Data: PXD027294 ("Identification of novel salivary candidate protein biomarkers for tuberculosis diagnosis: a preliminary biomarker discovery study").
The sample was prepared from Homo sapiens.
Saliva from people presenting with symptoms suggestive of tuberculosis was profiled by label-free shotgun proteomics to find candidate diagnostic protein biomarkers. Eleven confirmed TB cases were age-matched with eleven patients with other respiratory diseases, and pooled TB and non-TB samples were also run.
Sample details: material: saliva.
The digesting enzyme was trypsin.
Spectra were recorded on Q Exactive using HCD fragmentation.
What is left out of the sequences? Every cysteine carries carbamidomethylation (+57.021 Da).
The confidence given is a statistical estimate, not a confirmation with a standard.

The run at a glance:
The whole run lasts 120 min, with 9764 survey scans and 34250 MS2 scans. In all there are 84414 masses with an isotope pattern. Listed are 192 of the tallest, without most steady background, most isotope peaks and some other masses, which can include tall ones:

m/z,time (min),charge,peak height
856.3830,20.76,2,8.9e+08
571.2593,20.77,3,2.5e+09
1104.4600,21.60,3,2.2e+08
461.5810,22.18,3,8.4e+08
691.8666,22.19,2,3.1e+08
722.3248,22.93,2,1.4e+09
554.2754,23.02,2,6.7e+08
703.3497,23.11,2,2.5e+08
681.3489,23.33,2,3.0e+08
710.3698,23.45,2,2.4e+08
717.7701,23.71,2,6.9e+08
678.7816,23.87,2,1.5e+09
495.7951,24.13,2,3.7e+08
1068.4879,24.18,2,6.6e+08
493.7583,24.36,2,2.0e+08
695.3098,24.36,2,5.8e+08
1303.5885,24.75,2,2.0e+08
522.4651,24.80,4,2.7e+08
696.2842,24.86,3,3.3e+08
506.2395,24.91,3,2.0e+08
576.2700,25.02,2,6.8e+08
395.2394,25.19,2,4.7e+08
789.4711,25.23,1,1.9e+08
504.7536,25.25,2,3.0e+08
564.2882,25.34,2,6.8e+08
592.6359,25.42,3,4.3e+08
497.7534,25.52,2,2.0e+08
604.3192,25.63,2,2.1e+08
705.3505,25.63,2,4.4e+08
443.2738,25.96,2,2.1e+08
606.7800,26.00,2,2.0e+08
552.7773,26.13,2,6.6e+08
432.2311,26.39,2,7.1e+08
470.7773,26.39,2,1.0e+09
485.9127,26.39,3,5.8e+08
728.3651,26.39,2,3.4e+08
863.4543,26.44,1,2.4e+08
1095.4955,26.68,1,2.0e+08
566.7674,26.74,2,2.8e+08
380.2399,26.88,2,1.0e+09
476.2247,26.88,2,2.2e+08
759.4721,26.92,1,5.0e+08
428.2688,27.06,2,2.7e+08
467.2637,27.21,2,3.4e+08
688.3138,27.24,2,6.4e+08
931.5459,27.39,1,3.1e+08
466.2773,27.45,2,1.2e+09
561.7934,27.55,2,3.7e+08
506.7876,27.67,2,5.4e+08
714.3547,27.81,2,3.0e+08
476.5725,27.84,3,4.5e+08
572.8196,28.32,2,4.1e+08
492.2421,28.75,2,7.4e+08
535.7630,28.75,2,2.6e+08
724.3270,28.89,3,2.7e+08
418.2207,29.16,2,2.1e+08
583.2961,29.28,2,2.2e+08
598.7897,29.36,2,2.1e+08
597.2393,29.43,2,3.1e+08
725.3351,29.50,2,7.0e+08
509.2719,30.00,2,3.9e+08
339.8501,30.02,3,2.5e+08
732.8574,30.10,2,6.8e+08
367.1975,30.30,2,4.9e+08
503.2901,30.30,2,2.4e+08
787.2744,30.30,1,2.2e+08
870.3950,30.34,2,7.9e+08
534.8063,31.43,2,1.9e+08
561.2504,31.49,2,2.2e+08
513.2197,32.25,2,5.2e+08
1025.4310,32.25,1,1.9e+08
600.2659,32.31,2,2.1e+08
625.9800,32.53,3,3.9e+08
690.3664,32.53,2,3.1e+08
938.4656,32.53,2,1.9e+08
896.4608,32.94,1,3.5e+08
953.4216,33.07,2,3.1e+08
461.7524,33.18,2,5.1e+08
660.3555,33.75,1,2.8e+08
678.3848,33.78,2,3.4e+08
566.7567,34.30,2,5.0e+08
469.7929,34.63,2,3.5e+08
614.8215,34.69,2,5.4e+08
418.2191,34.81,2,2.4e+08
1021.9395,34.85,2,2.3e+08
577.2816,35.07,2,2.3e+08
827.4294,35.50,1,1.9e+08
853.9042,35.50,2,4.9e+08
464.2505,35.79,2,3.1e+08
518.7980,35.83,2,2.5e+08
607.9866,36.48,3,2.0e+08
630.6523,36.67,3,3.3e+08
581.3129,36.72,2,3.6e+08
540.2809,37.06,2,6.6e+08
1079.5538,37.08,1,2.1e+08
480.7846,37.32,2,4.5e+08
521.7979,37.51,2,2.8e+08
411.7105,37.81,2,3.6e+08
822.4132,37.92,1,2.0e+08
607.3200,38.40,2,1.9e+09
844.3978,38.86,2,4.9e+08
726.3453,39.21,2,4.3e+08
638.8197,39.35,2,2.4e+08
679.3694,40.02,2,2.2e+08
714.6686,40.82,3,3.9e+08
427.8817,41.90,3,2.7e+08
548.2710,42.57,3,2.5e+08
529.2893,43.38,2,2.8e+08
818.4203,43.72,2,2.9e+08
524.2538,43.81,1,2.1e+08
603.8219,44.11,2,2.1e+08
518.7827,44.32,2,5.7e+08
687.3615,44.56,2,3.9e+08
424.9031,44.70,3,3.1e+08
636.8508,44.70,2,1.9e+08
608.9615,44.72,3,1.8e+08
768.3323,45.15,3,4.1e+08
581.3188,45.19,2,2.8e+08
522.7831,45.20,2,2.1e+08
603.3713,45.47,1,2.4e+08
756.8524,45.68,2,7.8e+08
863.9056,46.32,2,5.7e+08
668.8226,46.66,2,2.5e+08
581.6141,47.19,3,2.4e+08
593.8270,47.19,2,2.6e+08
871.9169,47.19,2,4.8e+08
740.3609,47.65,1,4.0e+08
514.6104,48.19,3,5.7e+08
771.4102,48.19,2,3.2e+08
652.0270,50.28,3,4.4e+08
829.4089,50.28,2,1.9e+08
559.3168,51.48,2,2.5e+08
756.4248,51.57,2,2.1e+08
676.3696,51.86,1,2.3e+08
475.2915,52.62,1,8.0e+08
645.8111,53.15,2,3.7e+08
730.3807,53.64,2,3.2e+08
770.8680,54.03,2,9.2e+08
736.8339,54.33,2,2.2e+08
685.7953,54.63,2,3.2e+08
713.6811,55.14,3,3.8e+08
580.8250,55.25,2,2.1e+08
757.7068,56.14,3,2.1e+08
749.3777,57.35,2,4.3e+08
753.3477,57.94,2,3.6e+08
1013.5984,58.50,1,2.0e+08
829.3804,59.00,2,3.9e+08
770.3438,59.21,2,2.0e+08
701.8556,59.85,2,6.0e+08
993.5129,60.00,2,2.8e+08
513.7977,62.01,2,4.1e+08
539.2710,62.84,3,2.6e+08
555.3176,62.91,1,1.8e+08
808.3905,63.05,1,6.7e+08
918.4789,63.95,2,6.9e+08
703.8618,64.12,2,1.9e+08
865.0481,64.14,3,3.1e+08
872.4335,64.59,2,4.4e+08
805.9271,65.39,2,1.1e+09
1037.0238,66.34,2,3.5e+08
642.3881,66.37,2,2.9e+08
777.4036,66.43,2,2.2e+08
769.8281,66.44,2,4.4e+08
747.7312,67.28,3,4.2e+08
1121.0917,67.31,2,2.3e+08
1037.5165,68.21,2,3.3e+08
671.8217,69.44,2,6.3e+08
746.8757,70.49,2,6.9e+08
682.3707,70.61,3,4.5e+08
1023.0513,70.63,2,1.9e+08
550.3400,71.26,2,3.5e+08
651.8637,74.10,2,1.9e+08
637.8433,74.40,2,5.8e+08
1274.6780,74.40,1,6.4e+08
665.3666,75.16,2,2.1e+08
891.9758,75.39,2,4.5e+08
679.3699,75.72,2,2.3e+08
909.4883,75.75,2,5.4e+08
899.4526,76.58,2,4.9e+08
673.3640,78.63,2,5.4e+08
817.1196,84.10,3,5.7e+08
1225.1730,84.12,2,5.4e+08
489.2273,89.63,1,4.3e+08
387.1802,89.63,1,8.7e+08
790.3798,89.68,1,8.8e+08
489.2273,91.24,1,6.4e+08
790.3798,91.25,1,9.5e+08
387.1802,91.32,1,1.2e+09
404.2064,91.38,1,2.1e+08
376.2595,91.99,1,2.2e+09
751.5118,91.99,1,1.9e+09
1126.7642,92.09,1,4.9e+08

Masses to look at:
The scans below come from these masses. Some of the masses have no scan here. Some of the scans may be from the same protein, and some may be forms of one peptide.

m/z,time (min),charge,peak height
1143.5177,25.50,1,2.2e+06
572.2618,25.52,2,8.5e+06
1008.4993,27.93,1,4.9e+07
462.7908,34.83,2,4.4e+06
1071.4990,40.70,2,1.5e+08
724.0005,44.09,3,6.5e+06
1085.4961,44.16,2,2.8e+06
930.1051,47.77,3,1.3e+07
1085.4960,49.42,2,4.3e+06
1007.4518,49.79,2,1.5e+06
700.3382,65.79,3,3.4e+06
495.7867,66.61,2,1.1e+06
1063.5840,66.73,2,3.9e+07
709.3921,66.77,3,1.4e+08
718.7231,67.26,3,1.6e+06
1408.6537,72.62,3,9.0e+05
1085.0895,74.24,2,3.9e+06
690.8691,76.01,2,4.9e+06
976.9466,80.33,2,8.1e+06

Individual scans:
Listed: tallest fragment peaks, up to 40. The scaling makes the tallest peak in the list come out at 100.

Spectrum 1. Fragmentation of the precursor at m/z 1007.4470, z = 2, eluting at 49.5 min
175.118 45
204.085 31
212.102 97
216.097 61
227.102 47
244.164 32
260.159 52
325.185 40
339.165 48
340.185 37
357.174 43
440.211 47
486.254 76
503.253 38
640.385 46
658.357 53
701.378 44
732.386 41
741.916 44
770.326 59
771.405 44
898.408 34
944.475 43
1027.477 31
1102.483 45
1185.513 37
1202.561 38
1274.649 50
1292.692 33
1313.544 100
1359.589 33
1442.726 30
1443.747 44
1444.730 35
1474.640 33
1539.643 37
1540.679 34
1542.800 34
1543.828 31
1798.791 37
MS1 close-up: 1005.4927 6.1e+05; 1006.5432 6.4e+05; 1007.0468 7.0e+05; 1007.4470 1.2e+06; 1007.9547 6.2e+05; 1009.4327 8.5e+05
Interpreted peaks: {"260.159": "y2 +LQ", "486.254": "y4 +PE", "1027.477": "y8", "1359.589": "y11 +TCA", "1798.791": "y15", "216.097": "b2 +SQ"}
Best candidate: SQPNLDTCAFHEQPELQ (85%)
Protein: Cystatin-S (CST4, P01036) (or a close relative)

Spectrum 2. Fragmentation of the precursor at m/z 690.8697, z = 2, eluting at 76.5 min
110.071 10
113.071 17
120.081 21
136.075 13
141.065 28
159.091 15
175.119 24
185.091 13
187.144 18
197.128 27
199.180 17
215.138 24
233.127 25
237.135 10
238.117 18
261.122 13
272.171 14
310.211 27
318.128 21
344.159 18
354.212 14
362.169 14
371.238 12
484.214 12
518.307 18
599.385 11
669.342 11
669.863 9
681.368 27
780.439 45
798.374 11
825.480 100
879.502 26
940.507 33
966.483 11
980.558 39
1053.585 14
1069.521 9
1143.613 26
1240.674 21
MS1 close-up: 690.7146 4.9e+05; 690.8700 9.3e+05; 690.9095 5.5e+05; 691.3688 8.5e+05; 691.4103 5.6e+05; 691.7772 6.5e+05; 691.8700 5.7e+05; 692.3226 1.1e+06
Interpreted peaks: {"175.119": "y1 +R", "371.238": "y3 +PV", "518.307": "y4 +F", "681.368": "y5 +Y", "780.439": "y6 +V", "879.502": "y7 +V", "980.558": "y8 +T", "1143.613": "y9 +Y", "1240.674": "y10 +P", "141.065": "b1 +[Carbamyl]-P", "238.117": "b2 +P", "354.212": "y3-17", "484.214": "b4-18", "113.071": "a1", "197.128": "internal-PV", "233.127": "internal-PY-28", "261.122": "internal-PY", "344.159": "internal-PYT-18", "362.169": "internal-PYT", "120.081": "immonium F", "136.075": "immonium Y"}
Best candidate: [Carbamyl]-PPYTVVYFPVR (80%)
Protein: Glutathione S-transferase P (GSTP1, P09211), if the peptide is right

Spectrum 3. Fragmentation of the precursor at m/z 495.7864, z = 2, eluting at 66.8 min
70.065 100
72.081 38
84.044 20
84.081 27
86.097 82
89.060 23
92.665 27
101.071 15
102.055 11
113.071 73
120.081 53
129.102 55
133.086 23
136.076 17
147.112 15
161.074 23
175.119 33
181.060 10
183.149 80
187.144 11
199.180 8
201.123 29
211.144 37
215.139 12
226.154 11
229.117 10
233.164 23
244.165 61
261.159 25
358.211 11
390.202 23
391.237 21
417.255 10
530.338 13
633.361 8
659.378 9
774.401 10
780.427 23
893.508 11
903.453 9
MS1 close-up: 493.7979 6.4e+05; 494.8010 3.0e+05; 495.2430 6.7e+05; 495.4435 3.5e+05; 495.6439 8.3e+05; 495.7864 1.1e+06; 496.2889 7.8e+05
Interpreted peaks: {"147.112": "y1 +K", "244.165": "y2 +P", "391.237": "y3 +F", "633.361": "y5 +LE", "780.427": "y6 +F", "893.508": "y7 +L", "211.144": "b2 +PL", "358.211": "b3 +F", "129.102": "y1-18", "226.154": "y2-18", "183.149": "a2", "233.164": "internal-LF-28", "261.159": "internal-LF", "390.202": "internal-FLE", "70.065": "immonium P", "84.044": "immonium E-18", "84.081": "immonium K-17", "86.097": "immonium L/I", "102.055": "immonium E", "120.081": "immonium F"}
Best candidate: PLFLEFPK (99%)
Protein: Lysosomal alpha-glucosidase (GAA, P10253)

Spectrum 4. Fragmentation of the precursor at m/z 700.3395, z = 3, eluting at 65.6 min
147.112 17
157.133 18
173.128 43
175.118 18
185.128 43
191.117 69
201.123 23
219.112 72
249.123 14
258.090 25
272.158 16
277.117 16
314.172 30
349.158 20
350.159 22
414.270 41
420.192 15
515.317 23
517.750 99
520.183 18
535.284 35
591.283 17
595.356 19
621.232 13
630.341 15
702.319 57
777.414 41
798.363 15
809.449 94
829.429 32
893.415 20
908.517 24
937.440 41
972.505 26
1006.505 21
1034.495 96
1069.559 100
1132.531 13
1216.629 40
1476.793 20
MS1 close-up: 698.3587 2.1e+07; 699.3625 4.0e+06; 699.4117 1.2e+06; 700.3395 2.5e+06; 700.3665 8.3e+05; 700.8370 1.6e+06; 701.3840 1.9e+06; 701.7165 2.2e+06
Interpreted peaks: {"175.118": "y1 +R", "702.319": "y5", "893.415": "b7", "1006.505": "b8 +I"}
Best candidate: KQLCSFEIYEVPWEDR (90%)
Protein: Cystatin-S (CST4, P01036)

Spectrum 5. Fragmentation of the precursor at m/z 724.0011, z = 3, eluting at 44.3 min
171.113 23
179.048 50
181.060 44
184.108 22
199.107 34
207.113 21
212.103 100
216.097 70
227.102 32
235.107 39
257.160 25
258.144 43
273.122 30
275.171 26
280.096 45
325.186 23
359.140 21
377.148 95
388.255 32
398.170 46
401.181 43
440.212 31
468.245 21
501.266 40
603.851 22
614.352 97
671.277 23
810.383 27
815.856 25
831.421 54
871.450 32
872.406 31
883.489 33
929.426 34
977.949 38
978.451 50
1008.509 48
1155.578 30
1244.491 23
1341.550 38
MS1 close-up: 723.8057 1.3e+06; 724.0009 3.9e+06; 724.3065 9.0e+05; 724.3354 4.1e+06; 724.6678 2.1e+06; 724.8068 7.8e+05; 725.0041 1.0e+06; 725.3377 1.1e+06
Interpreted peaks: {"275.171": "y2 +QK", "388.255": "y3 +L", "614.352": "y5 +PE", "871.450": "y7 +EQ", "1008.509": "y8 +H", "1155.578": "y9 +F", "815.856": "y13(2+)", "872.406": "y14(2+) +L", "929.426": "y15(2+) +N", "977.949": "y16(2+) +P", "216.097": "b2 +SQ", "257.160": "y2-18", "258.144": "y2-17", "325.186": "internal-PNL", "440.212": "internal-PNLD", "468.245": "internal-QPEL", "978.451": "y16(2+) iso1"}
Best candidate: SQPNLDT[Formyl]CAFHEQPELQK (85%)
Protein: Cystatin-S (CST4, P01036) (or a close relative)

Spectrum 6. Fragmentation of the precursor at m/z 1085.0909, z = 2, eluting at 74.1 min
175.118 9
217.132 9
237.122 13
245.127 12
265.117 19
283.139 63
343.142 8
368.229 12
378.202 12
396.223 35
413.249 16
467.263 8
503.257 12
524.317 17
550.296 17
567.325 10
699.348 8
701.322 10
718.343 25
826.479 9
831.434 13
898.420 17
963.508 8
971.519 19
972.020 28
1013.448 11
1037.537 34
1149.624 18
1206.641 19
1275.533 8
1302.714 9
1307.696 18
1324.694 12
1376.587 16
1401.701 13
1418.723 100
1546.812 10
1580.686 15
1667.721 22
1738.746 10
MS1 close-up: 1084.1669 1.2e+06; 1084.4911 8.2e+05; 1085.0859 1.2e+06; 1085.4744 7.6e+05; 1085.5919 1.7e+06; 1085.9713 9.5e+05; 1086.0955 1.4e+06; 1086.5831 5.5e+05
Interpreted peaks: {"503.257": "y5", "718.343": "y7 +SQ", "831.434": "y8 +L", "1418.723": "y13", "1546.812": "y14 +K", "971.519": "y18(2+)", "701.322": "y7-17", "1401.701": "y13-17", "283.139": "internal-PGQ", "396.223": "internal-LPGQ", "524.317": "internal-PGQLK", "972.020": "y18(2+) iso1"}
Best candidate: [Carbamyl]-ALPGQLKPFETLLSQNQGGK (20%) or ALPGQLK[Carbamyl]PFETLLSQNQGGK (15%)
The site of the modification is ambiguous.
Protein: Glutathione S-transferase P (GSTP1, P09211), if the peptide is right

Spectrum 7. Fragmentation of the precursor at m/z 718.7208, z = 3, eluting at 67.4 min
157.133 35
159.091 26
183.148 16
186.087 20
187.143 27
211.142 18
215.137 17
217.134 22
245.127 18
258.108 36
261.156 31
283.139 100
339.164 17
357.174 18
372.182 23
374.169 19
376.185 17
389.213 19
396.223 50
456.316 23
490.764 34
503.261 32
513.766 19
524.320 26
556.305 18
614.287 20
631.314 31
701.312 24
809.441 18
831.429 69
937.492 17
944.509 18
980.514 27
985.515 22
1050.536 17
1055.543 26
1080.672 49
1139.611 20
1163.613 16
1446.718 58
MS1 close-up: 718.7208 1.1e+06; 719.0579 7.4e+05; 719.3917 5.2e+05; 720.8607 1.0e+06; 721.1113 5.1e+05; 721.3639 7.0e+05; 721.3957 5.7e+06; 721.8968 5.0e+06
Interpreted peaks: {"261.156": "y3 +GGK", "389.213": "y4 +Q", "503.261": "y5 +N", "631.314": "y6 +Q", "831.429": "y8 +LS", "944.509": "y9 +L", "1446.718": "y13", "985.515": "y18(2+)", "372.182": "y4-17", "614.287": "y6-17", "701.312": "y7-17", "1055.543": "y10-18", "157.133": "a2", "283.139": "internal-PGQ", "374.169": "internal-PFE", "396.223": "internal-LPGQ", "524.320": "internal-PGQLK"}
Best candidate: ALPGQLKPFET[Formyl]LLSQNQGGK (35%)
Protein: Glutathione S-transferase P (GSTP1, P09211), if the peptide is right

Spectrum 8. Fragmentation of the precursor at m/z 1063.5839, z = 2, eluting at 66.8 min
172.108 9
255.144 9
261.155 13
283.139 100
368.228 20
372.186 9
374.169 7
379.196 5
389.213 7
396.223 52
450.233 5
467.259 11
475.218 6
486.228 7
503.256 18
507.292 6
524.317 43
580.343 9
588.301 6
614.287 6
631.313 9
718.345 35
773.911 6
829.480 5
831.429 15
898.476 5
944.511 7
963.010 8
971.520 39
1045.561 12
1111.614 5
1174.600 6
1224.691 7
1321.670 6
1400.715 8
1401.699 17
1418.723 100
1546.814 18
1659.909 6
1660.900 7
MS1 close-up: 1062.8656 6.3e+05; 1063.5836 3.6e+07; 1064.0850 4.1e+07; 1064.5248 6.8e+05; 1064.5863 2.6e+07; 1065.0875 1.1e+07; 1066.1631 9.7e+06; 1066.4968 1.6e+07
Interpreted peaks: {"261.155": "y3 +GGK", "389.213": "y4 +Q", "503.256": "y5 +N", "631.313": "y6 +Q", "718.345": "y7 +S", "831.429": "y8 +L", "944.511": "y9 +L", "1045.561": "y10 +T", "1174.600": "y11 +E", "1321.670": "y12 +F", "1418.723": "y13 +P", "1546.814": "y14 +K", "773.911": "y14(2+)", "1659.909": "y15 +L", "971.520": "y18(2+) +PGQ", "467.259": "b5", "580.343": "b6 +L", "372.186": "y4-17", "486.228": "y5-17", "614.287": "y6-17", "1400.715": "y13-18", "1401.699": "y13-17", "963.010": "y18-17(2+)", "450.233": "b5-17", "283.139": "internal-PGQ", "374.169": "internal-PFE", "396.223": "internal-LPGQ", "475.218": "internal-PFET", "524.317": "internal-PGQLK", "588.301": "internal-PFETL", "1660.900": "y15 iso1"}
Best candidate: ALPGQLKPFETLLSQNQGGK (99%)
Protein: Glutathione S-transferase P (GSTP1, P09211)

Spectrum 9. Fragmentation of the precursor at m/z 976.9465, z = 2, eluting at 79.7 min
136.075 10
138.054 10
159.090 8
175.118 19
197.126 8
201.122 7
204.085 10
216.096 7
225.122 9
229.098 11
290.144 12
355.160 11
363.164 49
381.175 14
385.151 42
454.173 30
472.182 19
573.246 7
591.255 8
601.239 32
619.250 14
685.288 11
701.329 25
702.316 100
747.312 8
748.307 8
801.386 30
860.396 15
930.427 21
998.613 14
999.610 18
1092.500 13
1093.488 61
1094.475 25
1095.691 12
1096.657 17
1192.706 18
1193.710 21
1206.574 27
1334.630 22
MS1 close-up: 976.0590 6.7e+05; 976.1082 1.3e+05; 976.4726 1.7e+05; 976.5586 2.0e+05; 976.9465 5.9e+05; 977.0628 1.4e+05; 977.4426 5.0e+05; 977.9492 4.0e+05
Interpreted peaks: {"175.118": "y1 +R", "290.144": "y2 +D", "702.316": "y5 +PWE", "801.386": "y6 +V", "930.427": "y7 +E", "1093.488": "y8 +Y", "1206.574": "y9 +I", "1334.630": "y10 +Q", "225.122": "b2 +[Gln->pyro-Glu]-QL", "385.151": "b3 +C", "472.182": "b4 +S", "619.250": "b5 +F", "747.312": "b6 +Q", "860.396": "b7 +I", "685.288": "y5-17", "454.173": "b4-18", "601.239": "b5-18", "197.126": "a2", "591.255": "a5", "363.164": "internal-SFQ", "136.075": "immonium Y", "159.090": "immonium W"}
Best candidate: [Gln->pyro-Glu]-QLCSFQIYEVPWEDR (99%)
Protein: Cystatin-SA (CST2, P09228)

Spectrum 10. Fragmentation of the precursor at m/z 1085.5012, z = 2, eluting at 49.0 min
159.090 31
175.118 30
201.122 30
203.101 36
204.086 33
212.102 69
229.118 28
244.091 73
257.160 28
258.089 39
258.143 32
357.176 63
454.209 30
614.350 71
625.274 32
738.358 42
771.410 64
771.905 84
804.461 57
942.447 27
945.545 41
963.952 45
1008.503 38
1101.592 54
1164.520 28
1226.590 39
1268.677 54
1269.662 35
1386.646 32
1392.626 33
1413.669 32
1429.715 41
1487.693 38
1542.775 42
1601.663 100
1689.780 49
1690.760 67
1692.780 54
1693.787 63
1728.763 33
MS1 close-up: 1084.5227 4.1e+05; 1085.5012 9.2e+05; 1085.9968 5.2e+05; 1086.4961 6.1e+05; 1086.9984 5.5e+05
Interpreted peaks: {"614.350": "y5", "1008.503": "y8 +HEQ", "1386.646": "y11 +CAF", "1487.693": "y12 +T", "963.952": "y16(2+)", "244.091": "b2 +S[Formyl]Q", "257.160": "y2-18", "258.143": "y2-17"}
Best candidate: S[Formyl]QPNLDTCAFHEQPELQK (40%)
Protein: Cystatin-S (CST4, P01036) (or a close relative), if the peptide is right

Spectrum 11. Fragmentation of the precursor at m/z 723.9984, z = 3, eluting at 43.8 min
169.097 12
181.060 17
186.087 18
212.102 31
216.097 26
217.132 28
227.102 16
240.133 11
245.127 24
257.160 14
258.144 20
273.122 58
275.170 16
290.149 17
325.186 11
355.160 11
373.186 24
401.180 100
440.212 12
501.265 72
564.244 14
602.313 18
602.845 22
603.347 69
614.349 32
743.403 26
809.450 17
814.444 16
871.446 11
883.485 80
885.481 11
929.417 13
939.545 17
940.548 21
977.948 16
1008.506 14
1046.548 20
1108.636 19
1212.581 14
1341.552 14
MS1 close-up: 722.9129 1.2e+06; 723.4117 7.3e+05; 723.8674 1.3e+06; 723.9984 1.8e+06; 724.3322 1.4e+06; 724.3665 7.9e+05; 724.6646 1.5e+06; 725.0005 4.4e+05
Interpreted peaks: {"275.170": "y2 +QK", "614.349": "y5 +PEL", "871.446": "y7 +EQ", "1008.506": "y8 +H", "929.417": "y15(2+)", "977.948": "y16(2+) +P", "216.097": "b2 +SQ", "257.160": "y2-18", "258.144": "y2-17"}
Best candidate: SQPNLDT[Formyl]CAFHEQPELQK (35%)
Protein: Cystatin-S (CST4, P01036) (or a close relative), if the peptide is right

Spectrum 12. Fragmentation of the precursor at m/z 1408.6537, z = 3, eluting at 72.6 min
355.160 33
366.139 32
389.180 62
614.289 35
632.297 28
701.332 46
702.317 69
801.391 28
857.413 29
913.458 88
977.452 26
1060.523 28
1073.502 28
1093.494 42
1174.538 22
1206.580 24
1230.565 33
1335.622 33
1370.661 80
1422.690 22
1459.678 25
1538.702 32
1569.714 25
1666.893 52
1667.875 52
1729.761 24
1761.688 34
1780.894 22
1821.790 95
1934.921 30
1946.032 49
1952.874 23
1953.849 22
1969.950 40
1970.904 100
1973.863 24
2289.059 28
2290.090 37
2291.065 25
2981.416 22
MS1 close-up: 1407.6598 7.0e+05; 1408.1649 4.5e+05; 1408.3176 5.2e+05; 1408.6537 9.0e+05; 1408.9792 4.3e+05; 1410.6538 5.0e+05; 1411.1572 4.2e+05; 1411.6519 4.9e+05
Interpreted peaks: {"702.317": "y5", "801.391": "y6 +V", "1093.494": "y8 +YE", "1206.580": "y9 +I", "1335.622": "y10 +E", "1569.714": "y12 +SF", "1729.761": "y13 +C", "1970.904": "y15 +QL", "1952.874": "y15-18", "1953.849": "y15-17", "977.452": "y15-17(2+)", "355.160": "internal-EQP"}
Best candidate: SQPN[Deamidated]LDTCAFHEQPELQKKQLCSFEIYEVPWEDR via the M+1 peak (30%) or SQ[Deamidated]PNLDTCAFHEQPELQKKQLCSFEIYEVPWEDR via the M+1 peak (10%) or SQPNLDTCAFHEQPELQ[Deamidated]KKQLCSFEIYEVPWEDR via the M+1 peak (10%) or SQPNLDTCAFHEQPELQKKQLCSFEIYEVPWEDR via the M+2 peak (5%)
Either deamidation, or the instrument picked a heavier isotope.
Protein: Cystatin-S (CST4, P01036), if the peptide is right

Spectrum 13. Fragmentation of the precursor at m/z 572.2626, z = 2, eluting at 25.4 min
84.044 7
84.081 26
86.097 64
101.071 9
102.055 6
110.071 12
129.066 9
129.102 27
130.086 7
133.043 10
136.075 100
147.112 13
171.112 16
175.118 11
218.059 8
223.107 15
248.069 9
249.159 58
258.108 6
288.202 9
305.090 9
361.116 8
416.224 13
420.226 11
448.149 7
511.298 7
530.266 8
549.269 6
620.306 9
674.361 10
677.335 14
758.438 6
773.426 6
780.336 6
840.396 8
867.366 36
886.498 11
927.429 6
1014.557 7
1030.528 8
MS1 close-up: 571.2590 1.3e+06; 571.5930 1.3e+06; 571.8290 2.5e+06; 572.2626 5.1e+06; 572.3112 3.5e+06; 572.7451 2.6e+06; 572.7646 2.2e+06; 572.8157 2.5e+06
Interpreted peaks: {"147.112": "y1 +K", "420.226": "y3 +CL", "549.269": "y4 +E", "620.306": "y5 +A", "780.336": "y6 +C", "867.366": "y7 +S", "129.102": "y1-18", "130.086": "y1-17", "249.159": "a2", "248.069": "internal-SC", "361.116": "internal-CAE", "448.149": "internal-SCAE", "84.044": "immonium E-18", "84.081": "immonium K-17", "86.097": "immonium L/I", "102.055": "immonium E", "133.043": "immonium C(cam)", "136.075": "immonium Y"}
Best candidate: YISCAECLK (99%)
Protein: Integrin beta-2 (ITGB2, P05107)
Further peaks fit a co-eluting peptide: IGAEVYHNLK (2+), giving b2 171.112, y4 511.298, y5 674.361, y6 773.426, y9 1030.528

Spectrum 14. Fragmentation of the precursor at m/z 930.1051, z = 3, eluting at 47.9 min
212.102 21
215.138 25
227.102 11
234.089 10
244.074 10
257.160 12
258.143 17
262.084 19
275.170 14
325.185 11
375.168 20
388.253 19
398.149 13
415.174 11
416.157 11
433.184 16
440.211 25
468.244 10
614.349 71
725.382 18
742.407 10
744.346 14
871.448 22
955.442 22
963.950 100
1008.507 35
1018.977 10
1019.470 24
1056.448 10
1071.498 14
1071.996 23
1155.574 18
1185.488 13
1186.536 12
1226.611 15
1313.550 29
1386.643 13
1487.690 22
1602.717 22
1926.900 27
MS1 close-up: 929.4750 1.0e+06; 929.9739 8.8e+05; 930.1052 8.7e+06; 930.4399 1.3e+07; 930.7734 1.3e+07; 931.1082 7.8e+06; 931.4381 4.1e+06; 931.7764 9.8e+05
Interpreted peaks: -
Best candidate: not identified

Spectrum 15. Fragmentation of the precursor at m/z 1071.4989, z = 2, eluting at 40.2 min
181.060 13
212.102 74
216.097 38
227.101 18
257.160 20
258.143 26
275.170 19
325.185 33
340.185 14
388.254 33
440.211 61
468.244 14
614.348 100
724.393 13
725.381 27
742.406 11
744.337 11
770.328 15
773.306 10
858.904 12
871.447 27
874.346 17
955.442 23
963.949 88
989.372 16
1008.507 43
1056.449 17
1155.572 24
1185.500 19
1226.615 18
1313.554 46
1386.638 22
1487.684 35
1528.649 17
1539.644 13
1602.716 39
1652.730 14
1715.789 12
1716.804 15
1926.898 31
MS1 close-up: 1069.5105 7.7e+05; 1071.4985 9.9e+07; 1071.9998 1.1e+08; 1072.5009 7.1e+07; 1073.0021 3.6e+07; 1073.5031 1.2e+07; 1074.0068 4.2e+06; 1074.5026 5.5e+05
Against scan 5, this peptide measures about 28.00 Da lighter. Recurring here: scan 5's b2, y2, y3, y5, y7, y8 and y9. Moved by the same mass, divided by the ion's charge: that scan's y16(2+) to 963.949.
Interpreted peaks: {"275.170": "y2 +QK", "388.254": "y3 +L", "614.348": "y5 +PE", "742.406": "y6 +Q", "871.447": "y7 +E", "1008.507": "y8 +H", "1155.572": "y9 +F", "1226.615": "y10 +A", "1386.638": "y11 +C", "1487.684": "y12 +T", "1602.716": "y13 +D", "1715.789": "y14 +L", "1926.898": "y16 +PN", "963.949": "y16(2+)", "216.097": "b2 +SQ", "1528.649": "b13", "257.160": "y2-18", "258.143": "y2-17", "724.393": "y6-18", "725.381": "y6-17", "955.442": "y16-17(2+)", "212.102": "internal-PN", "227.101": "internal-PE", "325.185": "internal-PNL", "340.185": "internal-PEL", "440.211": "internal-PNLD", "468.244": "internal-QPEL", "1716.804": "y14 iso1"}
Best candidate: SQPNLDTCAFHEQPELQK (99%)
Protein: Cystatin-S (CST4, P01036) (or a close relative)

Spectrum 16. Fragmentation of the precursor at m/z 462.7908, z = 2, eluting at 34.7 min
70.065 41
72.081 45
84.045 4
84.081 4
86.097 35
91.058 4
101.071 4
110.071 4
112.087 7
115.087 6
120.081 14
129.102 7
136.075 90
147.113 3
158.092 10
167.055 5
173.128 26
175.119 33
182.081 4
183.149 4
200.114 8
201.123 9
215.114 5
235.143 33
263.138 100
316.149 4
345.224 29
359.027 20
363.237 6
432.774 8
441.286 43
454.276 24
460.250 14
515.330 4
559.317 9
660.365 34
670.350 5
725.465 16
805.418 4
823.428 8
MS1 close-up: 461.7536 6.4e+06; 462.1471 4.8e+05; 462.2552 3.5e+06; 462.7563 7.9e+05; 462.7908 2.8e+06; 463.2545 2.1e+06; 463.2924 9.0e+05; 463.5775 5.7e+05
Interpreted peaks: -
Best candidate: unidentified

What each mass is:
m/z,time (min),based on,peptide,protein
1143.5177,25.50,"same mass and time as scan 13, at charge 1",YISCAECLK,ITGB2
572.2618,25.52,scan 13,YISCAECLK,ITGB2
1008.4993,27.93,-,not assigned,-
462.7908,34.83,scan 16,not assigned,-
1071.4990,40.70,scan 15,SQPNLDTCAFHEQPELQK,CST4 (or a close relative)
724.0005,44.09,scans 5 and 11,SQPNLDT[Formyl]CAFHEQPELQK,CST4 (or a close relative)
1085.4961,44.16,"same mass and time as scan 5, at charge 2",SQPNLDT[Formyl]CAFHEQPELQK,CST4 (or a close relative)
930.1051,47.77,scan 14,not assigned,-
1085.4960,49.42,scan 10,S[Formyl]QPNLDTCAFHEQPELQK (only a guess),"CST4 (or a close relative), if the peptide is right"
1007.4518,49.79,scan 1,SQPNLDTCAFHEQPELQ,CST4 (or a close relative)
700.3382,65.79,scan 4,KQLCSFEIYEVPWEDR,CST4
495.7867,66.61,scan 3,PLFLEFPK,GAA
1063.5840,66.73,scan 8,ALPGQLKPFETLLSQNQGGK,GSTP1
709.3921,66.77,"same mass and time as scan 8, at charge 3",ALPGQLKPFETLLSQNQGGK,GSTP1
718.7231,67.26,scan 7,ALPGQLKPFET[Formyl]LLSQNQGGK (only a guess),"GSTP1, if the peptide is right"
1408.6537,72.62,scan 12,SQPN[Deamidated]LDTCAFHEQPELQKKQLCSFEIYEVPWEDR via the M+1 peak (only a guess),"CST4, if the peptide is right"
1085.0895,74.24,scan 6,[Carbamyl]-ALPGQLKPFETLLSQNQGGK (only a guess),"GSTP1, if the peptide is right"
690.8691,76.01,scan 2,[Carbamyl]-PPYTVVYFPVR (uncertain),"GSTP1, if the peptide is right"
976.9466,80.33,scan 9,[Gln->pyro-Glu]-QLCSFQIYEVPWEDR,CST2

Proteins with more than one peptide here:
- Scans 1, 4, 5 and 15: 3 peptides of Cystatin-S (CST4, P01036). These scans cover residues 97-130 of its 141 residues. 2 of the peptides could also come from a close relative. Scans 10, 11 and 12 may belong here too.